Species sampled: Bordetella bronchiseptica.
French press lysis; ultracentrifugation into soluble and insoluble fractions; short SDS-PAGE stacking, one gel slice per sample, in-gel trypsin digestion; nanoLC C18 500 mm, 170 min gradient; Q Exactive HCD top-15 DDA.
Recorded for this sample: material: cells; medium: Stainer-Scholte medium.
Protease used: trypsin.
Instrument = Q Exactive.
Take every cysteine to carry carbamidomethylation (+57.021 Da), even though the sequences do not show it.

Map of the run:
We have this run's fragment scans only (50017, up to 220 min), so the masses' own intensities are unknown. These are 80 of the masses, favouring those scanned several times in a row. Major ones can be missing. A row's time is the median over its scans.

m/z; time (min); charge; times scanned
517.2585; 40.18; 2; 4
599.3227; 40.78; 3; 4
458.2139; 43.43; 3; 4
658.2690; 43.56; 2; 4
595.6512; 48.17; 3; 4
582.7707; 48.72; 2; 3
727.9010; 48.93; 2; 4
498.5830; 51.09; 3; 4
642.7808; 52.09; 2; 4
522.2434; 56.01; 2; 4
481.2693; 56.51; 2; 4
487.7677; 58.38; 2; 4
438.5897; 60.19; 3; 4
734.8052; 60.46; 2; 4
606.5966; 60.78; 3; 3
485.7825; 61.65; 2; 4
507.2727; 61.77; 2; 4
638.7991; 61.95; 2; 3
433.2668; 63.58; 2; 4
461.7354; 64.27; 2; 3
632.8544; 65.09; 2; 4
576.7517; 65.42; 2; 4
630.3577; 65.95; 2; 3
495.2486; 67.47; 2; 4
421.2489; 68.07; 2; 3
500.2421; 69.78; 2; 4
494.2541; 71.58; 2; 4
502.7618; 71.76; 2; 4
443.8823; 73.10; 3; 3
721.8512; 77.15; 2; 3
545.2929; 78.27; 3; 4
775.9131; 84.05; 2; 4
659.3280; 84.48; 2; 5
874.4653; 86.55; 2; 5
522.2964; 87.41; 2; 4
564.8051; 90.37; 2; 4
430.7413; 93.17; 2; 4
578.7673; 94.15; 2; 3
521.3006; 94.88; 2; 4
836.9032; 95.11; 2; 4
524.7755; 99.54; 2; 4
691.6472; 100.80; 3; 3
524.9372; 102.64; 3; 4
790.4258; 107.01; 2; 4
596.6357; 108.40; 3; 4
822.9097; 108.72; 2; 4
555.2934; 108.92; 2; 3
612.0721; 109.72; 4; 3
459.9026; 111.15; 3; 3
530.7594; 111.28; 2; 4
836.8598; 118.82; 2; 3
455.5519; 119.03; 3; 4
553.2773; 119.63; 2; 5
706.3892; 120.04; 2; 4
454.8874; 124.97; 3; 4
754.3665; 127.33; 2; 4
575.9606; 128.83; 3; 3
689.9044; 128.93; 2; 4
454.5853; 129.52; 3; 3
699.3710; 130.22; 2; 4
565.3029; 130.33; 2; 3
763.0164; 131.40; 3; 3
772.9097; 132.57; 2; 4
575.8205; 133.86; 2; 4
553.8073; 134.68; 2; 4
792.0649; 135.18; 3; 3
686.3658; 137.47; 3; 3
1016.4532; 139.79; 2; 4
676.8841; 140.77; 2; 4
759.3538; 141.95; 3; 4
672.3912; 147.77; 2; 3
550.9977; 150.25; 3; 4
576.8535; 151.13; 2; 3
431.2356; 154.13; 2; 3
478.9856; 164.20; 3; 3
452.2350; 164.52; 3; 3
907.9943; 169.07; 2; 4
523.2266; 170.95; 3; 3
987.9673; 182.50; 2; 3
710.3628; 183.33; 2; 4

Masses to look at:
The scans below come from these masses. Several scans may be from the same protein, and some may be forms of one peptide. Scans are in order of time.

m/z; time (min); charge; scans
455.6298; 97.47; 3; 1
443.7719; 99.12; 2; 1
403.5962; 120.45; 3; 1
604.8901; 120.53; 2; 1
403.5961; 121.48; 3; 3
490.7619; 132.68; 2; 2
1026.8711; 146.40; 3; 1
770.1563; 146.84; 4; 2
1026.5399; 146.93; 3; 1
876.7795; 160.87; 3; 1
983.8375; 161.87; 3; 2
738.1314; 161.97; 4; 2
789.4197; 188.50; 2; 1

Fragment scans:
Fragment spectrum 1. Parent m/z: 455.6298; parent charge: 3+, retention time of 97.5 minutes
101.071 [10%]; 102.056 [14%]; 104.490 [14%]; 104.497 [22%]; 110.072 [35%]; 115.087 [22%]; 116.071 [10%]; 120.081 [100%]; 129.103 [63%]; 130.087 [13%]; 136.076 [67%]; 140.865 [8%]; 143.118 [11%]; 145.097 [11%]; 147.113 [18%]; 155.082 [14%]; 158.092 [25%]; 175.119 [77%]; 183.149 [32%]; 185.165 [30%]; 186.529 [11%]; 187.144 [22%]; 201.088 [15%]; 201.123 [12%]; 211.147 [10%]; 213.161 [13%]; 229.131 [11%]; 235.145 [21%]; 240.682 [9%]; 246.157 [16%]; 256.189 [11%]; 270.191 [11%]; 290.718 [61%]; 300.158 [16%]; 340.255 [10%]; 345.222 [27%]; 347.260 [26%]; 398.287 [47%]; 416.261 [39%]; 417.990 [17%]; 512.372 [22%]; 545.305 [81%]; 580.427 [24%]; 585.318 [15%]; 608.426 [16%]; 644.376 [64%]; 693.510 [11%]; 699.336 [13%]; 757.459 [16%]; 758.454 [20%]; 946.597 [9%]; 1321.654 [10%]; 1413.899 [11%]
Peak annotations:
immonium E: 102.06
y1-NH3: 158.09
y1: 175.12
y2-NH3: 229.13
y2: 246.16
b2: 270.19
VEA internal: 300.16
y3: 345.22
b3: 398.29
y4: 416.26
y5: 545.31
a5: 580.43
b5: 608.43
y6: 644.38
y7: 757.46
Proposed peptides:
1. RLKPILVEAVAR (confidence 99%)
Protein: Phosphoribosylaminoimidazole-succinocarboxamide synthase (purC, Q7WMI1)

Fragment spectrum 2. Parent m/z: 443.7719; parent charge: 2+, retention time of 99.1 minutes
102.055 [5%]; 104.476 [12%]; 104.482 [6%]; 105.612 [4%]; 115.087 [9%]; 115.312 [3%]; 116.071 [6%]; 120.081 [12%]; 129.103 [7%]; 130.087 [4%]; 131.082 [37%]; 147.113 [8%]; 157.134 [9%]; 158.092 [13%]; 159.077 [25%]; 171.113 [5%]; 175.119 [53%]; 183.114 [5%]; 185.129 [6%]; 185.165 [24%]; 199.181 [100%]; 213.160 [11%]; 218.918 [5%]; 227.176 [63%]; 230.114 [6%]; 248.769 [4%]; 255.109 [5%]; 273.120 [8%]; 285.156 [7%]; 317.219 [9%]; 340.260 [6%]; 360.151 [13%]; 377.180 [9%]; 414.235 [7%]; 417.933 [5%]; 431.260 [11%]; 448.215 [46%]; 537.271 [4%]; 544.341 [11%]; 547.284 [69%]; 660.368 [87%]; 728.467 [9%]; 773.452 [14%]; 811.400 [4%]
Peak annotations:
AS-CO internal: 131.08
y1-NH3: 158.09
AS internal: 159.08
VA internal: 171.11
y1: 175.12
IV-CO internal: 185.17
a2: 199.18
IV internal: 213.16
b2: 227.18
y2-NH3: 273.12
b3: 340.26
y3-NH3: 360.15
y3: 377.18
y4: 448.22
y5: 547.28
y6: 660.37
y7: 773.45
Proposed peptides:
1. LLIVASDR (confidence 99%)
Protein: Phosphoribosylaminoimidazole-succinocarboxamide synthase (purC, Q7WMI1)

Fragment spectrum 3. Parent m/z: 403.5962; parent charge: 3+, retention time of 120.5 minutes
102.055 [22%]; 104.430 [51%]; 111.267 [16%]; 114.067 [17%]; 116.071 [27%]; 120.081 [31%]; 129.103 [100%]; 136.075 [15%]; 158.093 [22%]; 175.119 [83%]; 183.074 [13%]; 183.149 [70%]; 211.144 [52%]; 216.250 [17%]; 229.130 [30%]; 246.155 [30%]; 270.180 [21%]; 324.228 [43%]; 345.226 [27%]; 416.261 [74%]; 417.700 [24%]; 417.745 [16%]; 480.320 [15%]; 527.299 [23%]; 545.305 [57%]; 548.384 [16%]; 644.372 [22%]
Against scan 1, the neutral mass is about 156.10 Da lighter. The peaks in common include scan 1's y1, y2, y3, y4, y5 and y6.
Peak annotations:
immonium E: 102.06
y1-NH3: 158.09
y1: 175.12
PI-CO internal: 183.15
PI internal: 211.14
y2-NH3: 229.13
y2: 246.16
b6-NH3^2+: 324.23
y3: 345.23
y4: 416.26
y5: 545.31
b5-NH3: 548.38
y6: 644.37
Proposed peptides:
1. LKPILVEAVAR (confidence 98%)
Protein: Phosphoribosylaminoimidazole-succinocarboxamide synthase (purC, Q7WMI1)

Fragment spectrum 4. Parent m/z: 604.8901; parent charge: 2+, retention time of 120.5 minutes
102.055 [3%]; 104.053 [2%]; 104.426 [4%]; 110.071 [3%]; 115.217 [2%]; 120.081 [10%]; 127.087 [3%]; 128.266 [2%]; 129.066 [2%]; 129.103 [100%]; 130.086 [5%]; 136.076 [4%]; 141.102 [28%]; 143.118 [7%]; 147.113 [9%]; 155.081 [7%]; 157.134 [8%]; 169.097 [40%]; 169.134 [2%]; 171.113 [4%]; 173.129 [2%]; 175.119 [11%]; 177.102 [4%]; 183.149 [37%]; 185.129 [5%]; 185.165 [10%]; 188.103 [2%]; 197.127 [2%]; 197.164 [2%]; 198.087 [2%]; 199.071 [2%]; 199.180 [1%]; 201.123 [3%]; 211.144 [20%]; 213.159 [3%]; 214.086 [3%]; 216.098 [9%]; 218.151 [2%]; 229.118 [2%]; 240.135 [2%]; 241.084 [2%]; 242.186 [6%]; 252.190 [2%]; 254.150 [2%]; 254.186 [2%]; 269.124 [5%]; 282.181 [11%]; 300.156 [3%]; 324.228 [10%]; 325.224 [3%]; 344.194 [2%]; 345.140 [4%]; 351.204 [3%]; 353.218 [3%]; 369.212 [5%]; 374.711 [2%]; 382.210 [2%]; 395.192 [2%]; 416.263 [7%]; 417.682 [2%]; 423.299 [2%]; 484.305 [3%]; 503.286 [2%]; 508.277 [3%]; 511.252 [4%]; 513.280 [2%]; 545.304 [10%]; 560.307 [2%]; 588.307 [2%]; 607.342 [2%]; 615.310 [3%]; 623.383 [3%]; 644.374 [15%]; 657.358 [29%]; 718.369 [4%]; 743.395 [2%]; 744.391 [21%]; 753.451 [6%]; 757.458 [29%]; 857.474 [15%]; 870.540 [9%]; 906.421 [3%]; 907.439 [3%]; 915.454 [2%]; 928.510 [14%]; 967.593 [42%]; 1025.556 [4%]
The same neutral mass as scan 3, in a different charge state and at about the same time. The peaks in common include scan 3's y1, y4, y5 and y6.
Peak annotations:
immonium E: 102.06
y1: 175.12
b2: 242.19
VEA internal: 300.16
b6-NH3^2+: 324.23
y4: 416.26
PILV internal: 423.30
y9^2+: 484.31
y5: 545.30
y6: 644.37
y7: 757.46
y8: 870.54
y9: 967.59
Proposed peptides:
1. LKPILVEAVAR (confidence 99%)
Protein: Phosphoribosylaminoimidazole-succinocarboxamide synthase (purC, Q7WMI1)

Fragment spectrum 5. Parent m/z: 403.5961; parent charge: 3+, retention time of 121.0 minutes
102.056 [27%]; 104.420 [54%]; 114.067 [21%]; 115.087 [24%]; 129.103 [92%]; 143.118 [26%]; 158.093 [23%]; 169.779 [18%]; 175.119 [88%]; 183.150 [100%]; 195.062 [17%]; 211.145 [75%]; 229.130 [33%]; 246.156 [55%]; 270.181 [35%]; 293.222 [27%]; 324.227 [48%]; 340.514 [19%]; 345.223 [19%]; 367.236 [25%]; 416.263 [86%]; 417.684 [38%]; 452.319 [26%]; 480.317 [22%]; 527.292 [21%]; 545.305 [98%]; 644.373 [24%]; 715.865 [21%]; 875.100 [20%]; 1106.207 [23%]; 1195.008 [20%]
The same precursor as scan 3. Recurring here: that scan's y1, y2, y3, y4, y5 and y6.
Peak annotations:
immonium E: 102.06
y1-NH3: 158.09
y1: 175.12
PI-CO internal: 183.15
PI internal: 211.15
y2-NH3: 229.13
y2: 246.16
b6-NH3^2+: 324.23
y3: 345.22
y4: 416.26
b4: 452.32
y5-H2O: 527.29
y5: 545.31
y6: 644.37
Proposed peptides:
1. LKPILVEAVAR (confidence 98%)
Protein: Phosphoribosylaminoimidazole-succinocarboxamide synthase (purC, Q7WMI1)

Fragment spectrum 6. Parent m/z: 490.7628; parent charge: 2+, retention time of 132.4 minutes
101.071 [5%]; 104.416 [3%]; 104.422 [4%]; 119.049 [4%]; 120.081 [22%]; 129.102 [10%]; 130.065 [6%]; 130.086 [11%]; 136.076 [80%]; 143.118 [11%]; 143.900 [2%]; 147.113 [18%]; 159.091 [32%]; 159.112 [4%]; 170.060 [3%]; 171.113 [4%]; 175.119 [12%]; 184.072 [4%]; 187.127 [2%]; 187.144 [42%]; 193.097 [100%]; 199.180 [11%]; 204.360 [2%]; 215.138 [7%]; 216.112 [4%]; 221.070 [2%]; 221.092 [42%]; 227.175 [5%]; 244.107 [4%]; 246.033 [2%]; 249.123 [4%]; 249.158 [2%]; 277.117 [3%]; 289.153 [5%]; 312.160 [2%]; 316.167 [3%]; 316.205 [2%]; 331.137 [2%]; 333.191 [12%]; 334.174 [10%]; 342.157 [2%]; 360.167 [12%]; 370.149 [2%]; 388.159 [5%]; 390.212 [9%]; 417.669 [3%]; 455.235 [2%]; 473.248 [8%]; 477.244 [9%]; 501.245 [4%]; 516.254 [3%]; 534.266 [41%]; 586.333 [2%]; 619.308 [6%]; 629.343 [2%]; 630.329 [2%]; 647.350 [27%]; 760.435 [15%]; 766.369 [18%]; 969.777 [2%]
Peak annotations:
y1-H2O: 129.10
y1-NH3: 130.09
immonium Y: 136.08
IG-CO internal: 143.12
y1: 147.11
immonium W: 159.09
IG internal: 171.11
a2: 193.10
LI-CO internal: 199.18
GW-CO internal: 216.11
b2: 221.09
LI internal: 227.18
GW internal: 244.11
b3-H2O: 316.17
SGW internal: 331.14
y2: 333.19
b3: 334.17
GSGW internal: 388.16
y3: 390.21
y4: 477.24
y5-H2O: 516.25
y5: 534.27
y6-H2O: 629.34
b7-H2O: 630.33
y6: 647.35
y7: 760.44
Proposed peptides:
1. GYLIGSGWK (confidence 99%)
Protein: Phosphoribosylaminoimidazole-succinocarboxamide synthase (purC, Q7WMI1)

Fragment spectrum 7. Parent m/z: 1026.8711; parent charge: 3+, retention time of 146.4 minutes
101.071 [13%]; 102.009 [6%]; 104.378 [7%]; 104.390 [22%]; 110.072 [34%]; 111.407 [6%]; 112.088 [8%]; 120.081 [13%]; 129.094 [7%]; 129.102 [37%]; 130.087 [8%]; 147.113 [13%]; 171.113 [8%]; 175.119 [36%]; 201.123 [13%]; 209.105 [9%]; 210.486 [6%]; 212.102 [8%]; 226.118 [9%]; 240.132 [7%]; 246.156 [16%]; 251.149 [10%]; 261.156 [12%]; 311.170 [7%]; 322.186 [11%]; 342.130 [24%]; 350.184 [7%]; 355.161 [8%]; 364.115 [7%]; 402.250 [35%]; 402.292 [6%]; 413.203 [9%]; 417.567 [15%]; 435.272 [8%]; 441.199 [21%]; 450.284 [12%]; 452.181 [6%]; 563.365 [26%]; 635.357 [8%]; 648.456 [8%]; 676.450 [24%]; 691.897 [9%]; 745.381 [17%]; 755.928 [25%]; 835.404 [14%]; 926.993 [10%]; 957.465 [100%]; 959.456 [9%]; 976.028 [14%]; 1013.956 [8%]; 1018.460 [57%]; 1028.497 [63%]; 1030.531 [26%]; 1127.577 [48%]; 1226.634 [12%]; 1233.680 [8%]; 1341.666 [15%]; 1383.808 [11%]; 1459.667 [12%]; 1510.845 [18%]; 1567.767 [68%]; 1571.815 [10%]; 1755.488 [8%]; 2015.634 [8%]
Peak annotations:
immonium Q: 101.07
immonium H: 110.07
immonium R-NH3: 112.09
GI internal: 171.11
y1: 175.12
AH internal: 209.11
PN internal: 212.10
QP internal: 226.12
HI internal: 251.15
LAH internal: 322.19
PED internal: 342.13
QPE internal: 355.16
y3: 402.25
b8-H2O^2+: 435.27
PEDV internal: 441.20
b4: 450.28
b5: 563.37
b12^2+: 635.36
a6: 648.46
b6: 676.45
b13^2+: 691.90
y6: 745.38
b14^2+: 755.93
y8: 957.47
b18^2+: 976.03
y9: 1028.50
y10: 1127.58
y11: 1226.63
y12: 1341.67
b14: 1510.85
y14: 1567.77
Proposed peptides:
1. KLAHILPNHSTGIQPEDVVAPDEVDQVR selected as M+1 (confidence 99%)
Protein: Phosphoribosylaminoimidazole-succinocarboxamide synthase (purC, Q7WMI1)

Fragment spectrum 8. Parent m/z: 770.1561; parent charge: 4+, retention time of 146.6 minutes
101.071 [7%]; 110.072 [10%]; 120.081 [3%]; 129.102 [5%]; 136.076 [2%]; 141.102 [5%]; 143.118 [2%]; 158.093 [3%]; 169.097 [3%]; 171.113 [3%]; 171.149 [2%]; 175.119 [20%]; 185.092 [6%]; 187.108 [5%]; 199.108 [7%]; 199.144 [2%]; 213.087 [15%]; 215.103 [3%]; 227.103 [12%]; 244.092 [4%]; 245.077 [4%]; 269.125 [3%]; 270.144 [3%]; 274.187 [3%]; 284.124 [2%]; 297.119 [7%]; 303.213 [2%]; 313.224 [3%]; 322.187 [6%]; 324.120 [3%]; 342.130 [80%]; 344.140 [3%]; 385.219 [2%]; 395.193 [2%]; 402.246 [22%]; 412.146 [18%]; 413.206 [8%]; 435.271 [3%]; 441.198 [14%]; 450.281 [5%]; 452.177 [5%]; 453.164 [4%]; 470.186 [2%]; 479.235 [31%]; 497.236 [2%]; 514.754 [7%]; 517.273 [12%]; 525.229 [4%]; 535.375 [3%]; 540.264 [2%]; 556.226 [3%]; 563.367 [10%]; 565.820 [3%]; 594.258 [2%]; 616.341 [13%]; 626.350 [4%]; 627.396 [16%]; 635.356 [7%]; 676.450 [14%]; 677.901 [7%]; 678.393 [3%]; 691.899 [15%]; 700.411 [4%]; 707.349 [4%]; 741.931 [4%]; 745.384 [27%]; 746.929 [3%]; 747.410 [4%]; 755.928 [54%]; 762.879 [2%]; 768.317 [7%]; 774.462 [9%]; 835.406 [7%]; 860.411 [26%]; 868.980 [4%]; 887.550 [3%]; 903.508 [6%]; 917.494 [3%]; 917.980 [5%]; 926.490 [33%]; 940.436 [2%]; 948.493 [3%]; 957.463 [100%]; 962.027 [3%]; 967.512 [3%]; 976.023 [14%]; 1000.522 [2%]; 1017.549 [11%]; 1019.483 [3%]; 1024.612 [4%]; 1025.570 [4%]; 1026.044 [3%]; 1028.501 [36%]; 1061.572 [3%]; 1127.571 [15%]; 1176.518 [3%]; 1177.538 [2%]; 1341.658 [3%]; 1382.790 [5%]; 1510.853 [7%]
Peak annotations:
immonium Q: 101.07
immonium H: 110.07
AP-CO internal: 141.10
GI-CO internal: 143.12
y1-NH3: 158.09
AP internal: 169.10
GI internal: 171.11
VV-CO internal: 171.15
y1: 175.12
PD-CO internal: 185.09
DV-CO internal: 187.11
PE-CO internal: 199.11
VV internal: 199.14
PD internal: 213.09
DV internal: 215.10
PE internal: 227.10
DQ internal: 244.09
ED internal: 245.08
y2: 274.19
APD internal: 284.12
b3: 313.22
LAH internal: 322.19
PED-H2O internal: 324.12
PED internal: 342.13
y3-NH3: 385.22
y3: 402.25
b8-H2O^2+: 435.27
PEDV internal: 441.20
b4: 450.28
QPED internal: 470.19
y8^2+: 479.24
y9^2+: 514.75
y4: 517.27
a5: 535.38
PEDVV internal: 540.26
PDEVD internal: 556.23
b5: 563.37
y5: 616.34
b12-H2O^2+: 626.35
b12^2+: 635.36
b6: 676.45
b13^2+: 691.90
y6: 745.38
b14-H2O^2+: 746.93
b14-NH3^2+: 747.41
b14^2+: 755.93
y7: 860.41
b16^2+: 868.98
b8: 887.55
b17-NH3^2+: 917.98
b17^2+: 926.49
y8-NH3: 940.44
y8: 957.46
b18-NH3^2+: 967.51
b18^2+: 976.02
b9: 1024.61
y9: 1028.50
y10: 1127.57
y12: 1341.66
b13: 1382.79
b14: 1510.85
Proposed peptides:
1. KLAHILPNHSTGIQPEDVVAPDEVDQVR (confidence 99%)
Protein: Phosphoribosylaminoimidazole-succinocarboxamide synthase (purC, Q7WMI1)

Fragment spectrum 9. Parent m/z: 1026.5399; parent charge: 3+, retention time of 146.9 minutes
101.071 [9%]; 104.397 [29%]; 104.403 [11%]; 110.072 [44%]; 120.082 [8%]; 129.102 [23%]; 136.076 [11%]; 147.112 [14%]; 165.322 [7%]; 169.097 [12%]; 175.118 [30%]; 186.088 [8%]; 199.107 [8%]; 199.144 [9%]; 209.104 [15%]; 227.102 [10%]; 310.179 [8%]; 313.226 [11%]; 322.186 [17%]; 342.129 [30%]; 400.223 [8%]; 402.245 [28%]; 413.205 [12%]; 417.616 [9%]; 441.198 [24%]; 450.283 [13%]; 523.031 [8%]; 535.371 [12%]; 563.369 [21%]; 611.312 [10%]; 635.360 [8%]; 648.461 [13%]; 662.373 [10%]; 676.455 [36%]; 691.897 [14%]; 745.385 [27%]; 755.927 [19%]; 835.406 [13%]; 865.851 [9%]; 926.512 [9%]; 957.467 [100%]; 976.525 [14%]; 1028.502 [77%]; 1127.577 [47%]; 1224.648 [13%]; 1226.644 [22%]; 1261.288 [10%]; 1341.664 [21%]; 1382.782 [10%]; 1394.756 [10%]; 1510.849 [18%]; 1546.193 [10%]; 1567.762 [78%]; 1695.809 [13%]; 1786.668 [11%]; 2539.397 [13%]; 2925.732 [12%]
Same neutral mass as scan 8, in a different charge state and at about the same time. Shared peaks include scan 8's b14^2+, y1, y3, y6, y8, y9, y10 and y12.
Peak annotations:
immonium Q: 101.07
immonium H: 110.07
AP internal: 169.10
y1: 175.12
PE-CO internal: 199.11
VV internal: 199.14
AH internal: 209.10
PE internal: 227.10
b3: 313.23
LAH internal: 322.19
PED internal: 342.13
y3: 402.25
PEDV internal: 441.20
b4: 450.28
a5: 535.37
b5: 563.37
b12^2+: 635.36
a6: 648.46
b6: 676.46
b13^2+: 691.90
y6: 745.39
b14^2+: 755.93
y8: 957.47
y9: 1028.50
y10: 1127.58
y11: 1226.64
y12: 1341.66
b13: 1382.78
b14: 1510.85
y14: 1567.76
y15: 1695.81
Proposed peptides:
1. KLAHILPNHSTGIQPEDVVAPDEVDQVR (confidence 99%)
Protein: Phosphoribosylaminoimidazole-succinocarboxamide synthase (purC, Q7WMI1)

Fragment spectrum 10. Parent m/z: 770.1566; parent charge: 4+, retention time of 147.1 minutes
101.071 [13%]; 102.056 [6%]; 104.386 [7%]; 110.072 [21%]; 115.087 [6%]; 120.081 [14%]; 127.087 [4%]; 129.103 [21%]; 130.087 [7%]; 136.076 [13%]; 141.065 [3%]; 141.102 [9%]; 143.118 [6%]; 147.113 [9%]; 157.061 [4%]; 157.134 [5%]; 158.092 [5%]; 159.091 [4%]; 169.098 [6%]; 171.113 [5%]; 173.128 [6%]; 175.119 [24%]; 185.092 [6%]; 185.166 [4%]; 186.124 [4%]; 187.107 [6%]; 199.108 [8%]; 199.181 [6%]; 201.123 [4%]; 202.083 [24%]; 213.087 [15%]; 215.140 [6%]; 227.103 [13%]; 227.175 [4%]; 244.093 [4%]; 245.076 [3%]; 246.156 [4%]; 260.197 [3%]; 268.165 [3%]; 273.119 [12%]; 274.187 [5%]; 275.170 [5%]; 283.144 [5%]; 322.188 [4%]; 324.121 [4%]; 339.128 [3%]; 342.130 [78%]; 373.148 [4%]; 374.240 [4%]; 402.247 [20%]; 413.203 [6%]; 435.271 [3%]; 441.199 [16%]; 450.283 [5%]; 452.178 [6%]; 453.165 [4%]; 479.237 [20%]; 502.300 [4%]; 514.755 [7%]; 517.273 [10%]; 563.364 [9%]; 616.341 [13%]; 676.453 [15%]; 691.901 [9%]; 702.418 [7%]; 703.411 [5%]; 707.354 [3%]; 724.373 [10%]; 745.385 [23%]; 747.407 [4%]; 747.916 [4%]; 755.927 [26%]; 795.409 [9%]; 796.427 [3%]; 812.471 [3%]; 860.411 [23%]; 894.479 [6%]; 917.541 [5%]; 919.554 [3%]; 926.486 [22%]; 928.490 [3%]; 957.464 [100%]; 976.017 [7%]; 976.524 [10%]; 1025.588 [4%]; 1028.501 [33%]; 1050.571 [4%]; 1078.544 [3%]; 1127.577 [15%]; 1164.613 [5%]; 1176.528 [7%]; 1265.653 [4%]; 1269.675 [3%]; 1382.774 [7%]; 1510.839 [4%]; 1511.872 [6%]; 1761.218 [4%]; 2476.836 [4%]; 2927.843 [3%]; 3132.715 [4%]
Same neutral mass as scan 9, at another charge and at about the same time. The peaks in common include scan 9's b14, b14^2+, y1, y3, y6, y8, y9 and y10.
Peak annotations:
immonium Q: 101.07
immonium E: 102.06
immonium H: 110.07
AP-CO internal: 141.10
GI-CO internal: 143.12
y1-NH3: 158.09
AP internal: 169.10
GI internal: 171.11
y1: 175.12
PD-CO internal: 185.09
PE-CO internal: 199.11
IL-CO internal: 199.18
PD internal: 213.09
PE internal: 227.10
IL internal: 227.18
DQ internal: 244.09
ED internal: 245.08
VAP internal: 268.17
y2: 274.19
LAH internal: 322.19
PED-H2O internal: 324.12
PED internal: 342.13
y3: 402.25
b8-H2O^2+: 435.27
PEDV internal: 441.20
b4: 450.28
y8^2+: 479.24
y9^2+: 514.76
y4: 517.27
b5: 563.36
y5: 616.34
b6: 676.45
b13^2+: 691.90
y6: 745.39
b14-NH3^2+: 747.41
b14^2+: 755.93
y7: 860.41
b17^2+: 926.49
y8: 957.46
b18^2+: 976.02
b18^2+ iso1: 976.52
y9: 1028.50
y10: 1127.58
b14: 1510.84
Proposed peptides:
1. KLAHILPNHSTGIQPEDVVAPDEVDQVR (confidence 99%)
Protein: Phosphoribosylaminoimidazole-succinocarboxamide synthase (purC, Q7WMI1)

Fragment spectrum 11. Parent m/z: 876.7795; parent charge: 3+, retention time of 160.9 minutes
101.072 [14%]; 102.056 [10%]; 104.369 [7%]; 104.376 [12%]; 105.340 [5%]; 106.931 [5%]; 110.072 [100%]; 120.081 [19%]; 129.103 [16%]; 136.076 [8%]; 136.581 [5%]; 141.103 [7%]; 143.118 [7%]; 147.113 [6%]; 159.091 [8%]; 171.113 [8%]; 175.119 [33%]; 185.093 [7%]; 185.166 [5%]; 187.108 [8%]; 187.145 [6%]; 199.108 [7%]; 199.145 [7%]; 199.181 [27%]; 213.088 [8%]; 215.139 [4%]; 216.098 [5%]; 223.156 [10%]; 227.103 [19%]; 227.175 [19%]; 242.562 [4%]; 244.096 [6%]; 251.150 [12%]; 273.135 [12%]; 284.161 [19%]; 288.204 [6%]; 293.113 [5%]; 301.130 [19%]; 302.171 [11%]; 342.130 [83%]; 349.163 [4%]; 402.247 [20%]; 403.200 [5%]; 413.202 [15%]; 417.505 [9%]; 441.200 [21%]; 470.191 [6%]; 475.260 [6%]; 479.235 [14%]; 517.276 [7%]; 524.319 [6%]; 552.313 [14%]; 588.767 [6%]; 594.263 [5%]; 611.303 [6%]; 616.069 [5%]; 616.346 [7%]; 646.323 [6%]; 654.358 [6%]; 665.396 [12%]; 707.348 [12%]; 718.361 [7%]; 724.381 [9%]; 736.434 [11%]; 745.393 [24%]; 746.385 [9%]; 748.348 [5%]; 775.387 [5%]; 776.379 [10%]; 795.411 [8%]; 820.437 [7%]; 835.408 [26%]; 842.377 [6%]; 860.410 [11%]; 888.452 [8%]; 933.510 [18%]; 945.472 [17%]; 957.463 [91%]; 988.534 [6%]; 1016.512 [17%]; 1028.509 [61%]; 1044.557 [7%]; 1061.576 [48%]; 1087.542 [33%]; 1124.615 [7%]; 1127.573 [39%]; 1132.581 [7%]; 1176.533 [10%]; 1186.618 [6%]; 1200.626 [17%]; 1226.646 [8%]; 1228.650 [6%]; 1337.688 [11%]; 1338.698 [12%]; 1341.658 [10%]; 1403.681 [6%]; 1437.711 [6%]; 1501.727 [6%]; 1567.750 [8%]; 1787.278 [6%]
Against scan 8, this peptide measures about 449.28 Da lighter. The peaks in common include that scan's y5, y6, y7, y8, y8^2+, y9, y10 and y12. Shifted by that mass: scan 8's b6 to 227.18 (b2 here), b13 to 933.51 (b9 here), b14 to 1061.58 (b10 here).
Peak annotations:
immonium Q: 101.07
immonium E: 102.06
immonium H: 110.07
GI-CO internal: 143.12
GI internal: 171.11
y1: 175.12
PD-CO internal: 185.09
PE-CO internal: 199.11
VV internal: 199.15
a2: 199.18
PD internal: 213.09
DQ-CO internal: 216.10
PE internal: 227.10
b2: 227.18
DQ internal: 244.10
PED internal: 342.13
PNH internal: 349.16
y3: 402.25
PEDV internal: 441.20
QPED internal: 470.19
y8^2+: 479.24
y4: 517.28
PNHSTG internal: 594.26
PEDVVA internal: 611.30
y5: 616.35
y6: 745.39
b7-NH3: 746.39
y14-H2O^2+: 775.39
b8: 820.44
y7: 860.41
b9: 933.51
y8: 957.46
y9: 1028.51
b10-NH3: 1044.56
b10: 1061.58
y20-NH3^2+: 1087.54
y10: 1127.57
y11: 1226.65
y12: 1341.66
y14: 1567.75
Proposed peptides:
1. ILPNHSTGIQPEDVVAPDEVDQVR (confidence 99%)
Protein: Phosphoribosylaminoimidazole-succinocarboxamide synthase (purC, Q7WMI1)

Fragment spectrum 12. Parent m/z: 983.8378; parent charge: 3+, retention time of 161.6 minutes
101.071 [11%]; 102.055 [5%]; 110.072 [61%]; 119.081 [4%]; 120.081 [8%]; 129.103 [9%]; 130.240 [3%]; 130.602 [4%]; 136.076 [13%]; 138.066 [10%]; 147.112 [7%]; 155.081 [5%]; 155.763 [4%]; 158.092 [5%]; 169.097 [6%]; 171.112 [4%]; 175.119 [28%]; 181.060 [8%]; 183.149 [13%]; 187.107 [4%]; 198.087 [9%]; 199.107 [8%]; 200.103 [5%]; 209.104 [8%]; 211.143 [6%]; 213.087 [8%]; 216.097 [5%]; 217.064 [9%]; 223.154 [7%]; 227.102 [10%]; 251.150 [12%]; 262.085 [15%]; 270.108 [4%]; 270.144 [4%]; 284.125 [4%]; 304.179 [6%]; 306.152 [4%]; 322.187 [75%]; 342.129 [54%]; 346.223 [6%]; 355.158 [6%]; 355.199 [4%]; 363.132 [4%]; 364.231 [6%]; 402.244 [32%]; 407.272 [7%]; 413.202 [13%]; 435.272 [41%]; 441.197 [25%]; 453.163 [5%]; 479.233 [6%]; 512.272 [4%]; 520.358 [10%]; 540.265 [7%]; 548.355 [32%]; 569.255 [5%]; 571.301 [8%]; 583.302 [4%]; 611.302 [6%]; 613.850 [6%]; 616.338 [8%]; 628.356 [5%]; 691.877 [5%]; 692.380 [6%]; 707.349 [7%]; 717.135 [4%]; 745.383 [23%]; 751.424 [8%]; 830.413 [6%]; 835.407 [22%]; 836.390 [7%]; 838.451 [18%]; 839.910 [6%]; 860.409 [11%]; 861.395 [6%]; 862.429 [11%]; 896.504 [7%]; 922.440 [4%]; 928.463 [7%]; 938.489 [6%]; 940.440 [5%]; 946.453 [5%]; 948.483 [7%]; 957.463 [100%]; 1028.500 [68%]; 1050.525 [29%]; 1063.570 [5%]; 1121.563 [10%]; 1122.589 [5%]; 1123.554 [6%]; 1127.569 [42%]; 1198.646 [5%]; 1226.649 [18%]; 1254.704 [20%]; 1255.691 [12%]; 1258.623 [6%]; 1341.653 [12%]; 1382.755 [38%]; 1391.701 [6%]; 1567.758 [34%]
Against scan 8, this peptide measures about 128.10 Da lighter. Recurring here: scan 8's y5, y6, y7, y8, y8^2+, y9, y10 and y12. Shifted by that mass, divided by the ion's charge: that scan's b4 to 322.19 (b3 here), b5 to 435.27 (b4 here), b6 to 548.36 (b5 here), b9 to 896.50 (b8 here), b12^2+ to 571.30 (b11^2+ here).
Peak annotations:
immonium Q: 101.07
immonium E: 102.06
immonium H: 110.07
y1-NH3: 158.09
AP internal: 169.10
GI internal: 171.11
y1: 175.12
LP-CO internal: 183.15
PE-CO internal: 199.11
AH internal: 209.10
LP internal: 211.14
PD internal: 213.09
HI-CO internal: 223.15
PE internal: 227.10
HI internal: 251.15
APD internal: 284.13
b3-H2O: 304.18
b3: 322.19
PED internal: 342.13
QPE internal: 355.16
HIL internal: 364.23
y3: 402.24
b4: 435.27
PEDV internal: 441.20
y8^2+: 479.23
a5: 520.36
PEDVV internal: 540.27
b5: 548.36
b11^2+: 571.30
PEDVVA internal: 611.30
y5: 616.34
b13^2+: 691.88
b13^2+ iso1: 692.38
y6: 745.38
y15-NH3^2+: 839.91
y7: 860.41
b16^2+: 862.43
b8: 896.50
y8-NH3: 940.44
y8: 957.46
y9: 1028.50
y10: 1127.57
y11: 1226.65
b12: 1254.70
y12: 1341.65
b13: 1382.76
y14: 1567.76
Proposed peptides:
1. LAHILPNHSTGIQPEDVVAPDEVDQVR (confidence 99%)
Protein: Phosphoribosylaminoimidazole-succinocarboxamide synthase (purC, Q7WMI1)
Apparently also in the isolation window: M[+15.9949]NTNTPAHPPEGAPLSEATQAALASAEHAPDSPGATHIR/4 at m/z 983.72, with b2 262.09, b3 363.13, y7 751.42, y8 838.45, y10 1050.53, y11 1121.56, y12 1258.62

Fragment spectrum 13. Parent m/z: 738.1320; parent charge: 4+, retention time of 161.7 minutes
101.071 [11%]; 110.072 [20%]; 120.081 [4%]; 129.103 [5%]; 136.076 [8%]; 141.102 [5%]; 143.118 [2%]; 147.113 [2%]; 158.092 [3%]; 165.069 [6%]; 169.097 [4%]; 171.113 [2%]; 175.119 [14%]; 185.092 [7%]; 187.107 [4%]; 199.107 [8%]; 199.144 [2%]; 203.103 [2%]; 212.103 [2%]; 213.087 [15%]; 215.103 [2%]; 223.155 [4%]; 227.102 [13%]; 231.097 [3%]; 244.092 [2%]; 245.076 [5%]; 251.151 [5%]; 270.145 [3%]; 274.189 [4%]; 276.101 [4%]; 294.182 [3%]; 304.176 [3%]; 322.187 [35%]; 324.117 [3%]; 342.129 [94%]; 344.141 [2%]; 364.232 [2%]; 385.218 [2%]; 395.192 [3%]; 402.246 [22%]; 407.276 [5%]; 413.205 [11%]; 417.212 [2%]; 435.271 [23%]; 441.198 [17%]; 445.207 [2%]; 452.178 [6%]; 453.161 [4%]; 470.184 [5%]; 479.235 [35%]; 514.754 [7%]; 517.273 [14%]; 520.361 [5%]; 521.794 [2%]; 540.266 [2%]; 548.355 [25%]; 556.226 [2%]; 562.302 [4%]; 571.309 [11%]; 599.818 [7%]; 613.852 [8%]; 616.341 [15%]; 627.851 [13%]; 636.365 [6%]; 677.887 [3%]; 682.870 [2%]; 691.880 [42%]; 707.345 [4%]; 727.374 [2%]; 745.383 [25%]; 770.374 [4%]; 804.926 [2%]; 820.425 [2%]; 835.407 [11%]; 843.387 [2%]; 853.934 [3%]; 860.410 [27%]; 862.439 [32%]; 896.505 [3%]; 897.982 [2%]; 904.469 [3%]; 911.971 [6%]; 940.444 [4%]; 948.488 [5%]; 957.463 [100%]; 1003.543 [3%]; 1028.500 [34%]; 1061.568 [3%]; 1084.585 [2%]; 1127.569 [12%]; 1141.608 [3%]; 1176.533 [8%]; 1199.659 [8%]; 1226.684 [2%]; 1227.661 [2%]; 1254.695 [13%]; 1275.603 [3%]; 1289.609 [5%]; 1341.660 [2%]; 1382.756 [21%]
The same neutral mass as scan 12, in a different charge state and at about the same time. Shared peaks include scan 12's y5, y6, y7, y8, y8^2+, y9, y10 and y12.
Peak annotations:
immonium Q: 101.07
immonium H: 110.07
AP-CO internal: 141.10
GI-CO internal: 143.12
y1-NH3: 158.09
AP internal: 169.10
GI internal: 171.11
y1: 175.12
PD-CO internal: 185.09
DV-CO internal: 187.11
PE-CO internal: 199.11
VV internal: 199.14
PN internal: 212.10
PD internal: 213.09
DV internal: 215.10
HI-CO internal: 223.16
PE internal: 227.10
DQ internal: 244.09
ED internal: 245.08
HI internal: 251.15
y2: 274.19
b3-H2O: 304.18
b3: 322.19
PED-H2O internal: 324.12
PED internal: 342.13
HIL internal: 364.23
y3-NH3: 385.22
y3: 402.25
a4: 407.28
b4: 435.27
PEDV internal: 441.20
y8^2+: 479.24
y9^2+: 514.75
y4: 517.27
a5: 520.36
PEDVV internal: 540.27
b5: 548.36
PDEVD internal: 556.23
b11-H2O^2+: 562.30
b11^2+: 571.31
y5: 616.34
b12^2+: 627.85
b13-H2O^2+: 682.87
b13^2+: 691.88
y6-H2O: 727.37
y6: 745.38
b15^2+: 804.93
y7-NH3: 843.39
b16-NH3^2+: 853.93
y7: 860.41
b16^2+: 862.44
b8: 896.51
b17^2+: 911.97
y8-NH3: 940.44
y8: 957.46
y9: 1028.50
b10: 1084.59
y10: 1127.57
b11: 1141.61
b12: 1254.70
y12: 1341.66
b13: 1382.76
Proposed peptides:
1. LAHILPNHSTGIQPEDVVAPDEVDQVR (confidence 99%)
Protein: Phosphoribosylaminoimidazole-succinocarboxamide synthase (purC, Q7WMI1)

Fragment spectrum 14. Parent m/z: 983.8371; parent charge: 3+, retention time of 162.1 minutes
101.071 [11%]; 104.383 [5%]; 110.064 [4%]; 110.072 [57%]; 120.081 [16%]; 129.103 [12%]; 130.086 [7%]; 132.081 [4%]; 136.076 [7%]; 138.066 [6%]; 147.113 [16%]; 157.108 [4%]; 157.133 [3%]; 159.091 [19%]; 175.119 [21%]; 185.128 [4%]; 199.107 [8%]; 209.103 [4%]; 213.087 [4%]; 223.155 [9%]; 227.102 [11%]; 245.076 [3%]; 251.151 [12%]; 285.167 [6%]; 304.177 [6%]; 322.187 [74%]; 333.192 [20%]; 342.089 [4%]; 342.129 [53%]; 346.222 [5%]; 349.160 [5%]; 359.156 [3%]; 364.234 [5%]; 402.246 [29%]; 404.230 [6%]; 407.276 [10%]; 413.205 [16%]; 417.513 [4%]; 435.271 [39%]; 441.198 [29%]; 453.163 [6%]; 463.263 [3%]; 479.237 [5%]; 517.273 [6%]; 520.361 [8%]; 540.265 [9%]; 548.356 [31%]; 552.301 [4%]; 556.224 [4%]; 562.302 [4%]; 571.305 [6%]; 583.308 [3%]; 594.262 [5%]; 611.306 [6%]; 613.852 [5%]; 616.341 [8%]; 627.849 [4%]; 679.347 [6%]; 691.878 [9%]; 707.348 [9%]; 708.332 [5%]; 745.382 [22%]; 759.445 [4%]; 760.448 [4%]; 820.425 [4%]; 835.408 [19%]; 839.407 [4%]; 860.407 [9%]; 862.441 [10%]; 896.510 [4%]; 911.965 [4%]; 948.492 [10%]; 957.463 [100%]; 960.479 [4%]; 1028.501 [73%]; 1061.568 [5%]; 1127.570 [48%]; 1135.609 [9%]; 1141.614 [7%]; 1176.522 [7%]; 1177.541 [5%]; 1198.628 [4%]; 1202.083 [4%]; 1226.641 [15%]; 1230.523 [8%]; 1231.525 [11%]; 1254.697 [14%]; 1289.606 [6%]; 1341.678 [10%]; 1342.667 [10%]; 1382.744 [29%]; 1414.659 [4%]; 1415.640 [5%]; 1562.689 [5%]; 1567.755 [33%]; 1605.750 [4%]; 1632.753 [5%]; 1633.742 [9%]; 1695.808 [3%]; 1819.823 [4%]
The same precursor as scan 12. Shared peaks include that scan's y7, y8, y8^2+, y9, y10, y11, y12 and y14.
Peak annotations:
immonium Q: 101.07
immonium H: 110.07
y1-H2O: 157.11
a2: 157.13
y1: 175.12
b2: 185.13
PE-CO internal: 199.11
AH internal: 209.10
PD internal: 213.09
HI-CO internal: 223.16
PE internal: 227.10
ED internal: 245.08
HI internal: 251.15
b3-H2O: 304.18
b3: 322.19
PED internal: 342.13
PNH internal: 349.16
HIL internal: 364.23
y3: 402.25
a4: 407.28
b4: 435.27
PEDV internal: 441.20
y8^2+: 479.24
y4: 517.27
a5: 520.36
PEDVV internal: 540.27
b5: 548.36
PDEVD internal: 556.22
b11-H2O^2+: 562.30
b11^2+: 571.31
PNHSTG internal: 594.26
PEDVVA internal: 611.31
y5: 616.34
b12^2+: 627.85
b13^2+: 691.88
y6: 745.38
b7: 759.45
y15-H2O^2+: 839.41
y7: 860.41
b16^2+: 862.44
b8: 896.51
b17^2+: 911.97
y8: 957.46
y9: 1028.50
y10: 1127.57
b11: 1141.61
y11: 1226.64
b12: 1254.70
y12: 1341.68
b13: 1382.74
y14: 1567.76
y15: 1695.81
Proposed peptides:
1. LAHILPNHSTGIQPEDVVAPDEVDQVR (confidence 99%)
Protein: Phosphoribosylaminoimidazole-succinocarboxamide synthase (purC, Q7WMI1)

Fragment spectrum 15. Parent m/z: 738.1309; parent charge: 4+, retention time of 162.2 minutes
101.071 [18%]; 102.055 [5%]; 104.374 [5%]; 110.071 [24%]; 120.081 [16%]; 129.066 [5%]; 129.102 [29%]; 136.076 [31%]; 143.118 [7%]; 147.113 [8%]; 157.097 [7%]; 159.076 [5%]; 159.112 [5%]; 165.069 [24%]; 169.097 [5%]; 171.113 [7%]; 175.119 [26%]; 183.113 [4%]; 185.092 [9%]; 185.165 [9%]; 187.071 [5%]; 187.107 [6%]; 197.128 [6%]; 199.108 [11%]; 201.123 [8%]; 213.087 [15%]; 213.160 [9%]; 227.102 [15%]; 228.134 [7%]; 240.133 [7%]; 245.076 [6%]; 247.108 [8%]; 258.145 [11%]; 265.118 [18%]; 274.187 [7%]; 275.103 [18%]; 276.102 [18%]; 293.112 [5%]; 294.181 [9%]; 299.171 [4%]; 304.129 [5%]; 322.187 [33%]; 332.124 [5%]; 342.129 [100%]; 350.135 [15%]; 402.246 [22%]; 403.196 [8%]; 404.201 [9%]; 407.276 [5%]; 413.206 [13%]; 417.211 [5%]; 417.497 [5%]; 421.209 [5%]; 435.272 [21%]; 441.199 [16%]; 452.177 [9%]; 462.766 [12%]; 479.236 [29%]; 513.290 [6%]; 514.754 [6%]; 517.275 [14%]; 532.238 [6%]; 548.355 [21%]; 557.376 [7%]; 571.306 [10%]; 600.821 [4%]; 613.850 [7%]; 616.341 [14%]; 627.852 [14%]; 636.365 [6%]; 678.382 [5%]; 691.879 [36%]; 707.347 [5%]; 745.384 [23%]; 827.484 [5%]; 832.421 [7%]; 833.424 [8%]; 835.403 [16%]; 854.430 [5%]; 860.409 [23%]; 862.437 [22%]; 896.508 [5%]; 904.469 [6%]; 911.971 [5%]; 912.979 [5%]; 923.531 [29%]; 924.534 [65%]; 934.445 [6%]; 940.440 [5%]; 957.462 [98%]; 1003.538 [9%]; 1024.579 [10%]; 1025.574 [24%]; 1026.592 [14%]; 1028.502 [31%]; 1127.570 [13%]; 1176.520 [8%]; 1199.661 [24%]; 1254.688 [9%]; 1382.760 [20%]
Same neutral mass as scan 12, at another charge. Shared peaks include scan 12's y3, y5, y6, y7, y8, y8^2+, y9 and y10.
Peak annotations:
immonium Q: 101.07
immonium E: 102.06
immonium H: 110.07
y1: 175.12
y2: 274.19
GIQ internal: 299.17
b3: 322.19
PED internal: 342.13
y3: 402.25
a4: 407.28
b4: 435.27
PEDV internal: 441.20
y8^2+: 479.24
y9^2+: 514.75
y4: 517.28
b5: 548.36
b11^2+: 571.31
y5: 616.34
b12^2+: 627.85
b13^2+: 691.88
y6: 745.38
y7: 860.41
b16^2+: 862.44
b8: 896.51
b17^2+: 911.97
y8-NH3: 940.44
y8: 957.46
y9: 1028.50
y10: 1127.57
b12: 1254.69
b13: 1382.76
Proposed peptides:
1. LAHILPNHSTGIQPEDVVAPDEVDQVR (confidence 99%)
Protein: Phosphoribosylaminoimidazole-succinocarboxamide synthase (purC, Q7WMI1)

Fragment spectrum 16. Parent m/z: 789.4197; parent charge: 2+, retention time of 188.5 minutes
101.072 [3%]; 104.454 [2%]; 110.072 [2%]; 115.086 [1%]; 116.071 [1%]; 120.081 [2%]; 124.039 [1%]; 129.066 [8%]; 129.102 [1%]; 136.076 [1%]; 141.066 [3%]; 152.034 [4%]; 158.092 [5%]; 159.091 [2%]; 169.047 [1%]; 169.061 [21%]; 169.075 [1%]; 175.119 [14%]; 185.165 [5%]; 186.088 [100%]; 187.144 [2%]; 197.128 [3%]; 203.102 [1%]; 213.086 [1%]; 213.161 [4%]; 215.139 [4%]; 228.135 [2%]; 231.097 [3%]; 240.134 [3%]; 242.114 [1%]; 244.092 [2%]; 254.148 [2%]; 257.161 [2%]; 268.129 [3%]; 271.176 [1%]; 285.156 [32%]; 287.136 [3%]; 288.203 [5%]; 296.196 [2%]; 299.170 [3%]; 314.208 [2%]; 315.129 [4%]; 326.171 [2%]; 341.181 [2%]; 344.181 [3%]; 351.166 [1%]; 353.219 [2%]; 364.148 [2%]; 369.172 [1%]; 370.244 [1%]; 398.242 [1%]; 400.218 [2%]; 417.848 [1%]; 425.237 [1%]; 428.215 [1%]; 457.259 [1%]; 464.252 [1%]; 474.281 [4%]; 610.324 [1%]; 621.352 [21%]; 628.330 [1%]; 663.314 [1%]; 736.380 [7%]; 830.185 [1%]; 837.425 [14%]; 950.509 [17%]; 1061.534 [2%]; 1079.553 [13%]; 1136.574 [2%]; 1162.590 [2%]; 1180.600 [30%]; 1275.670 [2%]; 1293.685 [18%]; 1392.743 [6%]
Peak annotations:
immonium Q: 101.07
immonium F: 120.08
a2: 158.09
immonium W: 159.09
b2-NH3: 169.06
y1: 175.12
VL-CO internal: 185.17
b2: 186.09
LT-CO internal: 187.14
LT-H2O internal: 197.13
TE-CO internal: 203.10
TE-H2O internal: 213.09
VL internal: 213.16
LT internal: 215.14
QV internal: 228.14
TE internal: 231.10
a3: 257.16
b3-NH3: 268.13
y2-NH3: 271.18
b3: 285.16
y2: 288.20
VLT-H2O internal: 296.20
VLT internal: 314.21
LTE-H2O internal: 326.17
LTE internal: 344.18
TDF internal: 364.15
a4: 370.24
b4: 398.24
y3-NH3: 457.26
y3: 474.28
b6-H2O: 610.32
y4: 621.35
b6: 628.33
y5: 736.38
y6: 837.43
y7: 950.51
y8-H2O: 1061.53
y8: 1079.55
y9-H2O: 1162.59
y9: 1180.60
y10-H2O: 1275.67
y10: 1293.69
y11: 1392.74
Proposed peptides:
1. GQVLTELTDFWLR (confidence 99%)
Protein: Phosphoribosylaminoimidazole-succinocarboxamide synthase (purC, Q7WMI1)

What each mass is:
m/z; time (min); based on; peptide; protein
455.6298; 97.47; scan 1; RLKPILVEAVAR; purC
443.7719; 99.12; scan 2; LLIVASDR; purC
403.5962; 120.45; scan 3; LKPILVEAVAR; purC
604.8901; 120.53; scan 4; LKPILVEAVAR; purC
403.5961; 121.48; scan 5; LKPILVEAVAR; purC
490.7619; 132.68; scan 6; GYLIGSGWK; purC
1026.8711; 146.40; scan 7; KLAHILPNHSTGIQPEDVVAPDEVDQVR selected as M+1; purC
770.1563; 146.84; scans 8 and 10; KLAHILPNHSTGIQPEDVVAPDEVDQVR; purC
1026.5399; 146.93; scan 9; KLAHILPNHSTGIQPEDVVAPDEVDQVR; purC
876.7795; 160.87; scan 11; ILPNHSTGIQPEDVVAPDEVDQVR; purC
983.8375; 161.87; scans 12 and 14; LAHILPNHSTGIQPEDVVAPDEVDQVR; purC
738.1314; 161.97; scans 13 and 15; LAHILPNHSTGIQPEDVVAPDEVDQVR; purC
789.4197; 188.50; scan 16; GQVLTELTDFWLR; purC

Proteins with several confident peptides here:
- Scans 1, 2, 3, 4, 5, 6, 7, 8, 9, 10, 11, 12, 13, 14, 15 and 16: 8 peptides of Phosphoribosylaminoimidazole-succinocarboxamide synthase (purC, Q7WMI1). These scans cover residues 32-39, 55-95 and 103-123 of its 293 residues.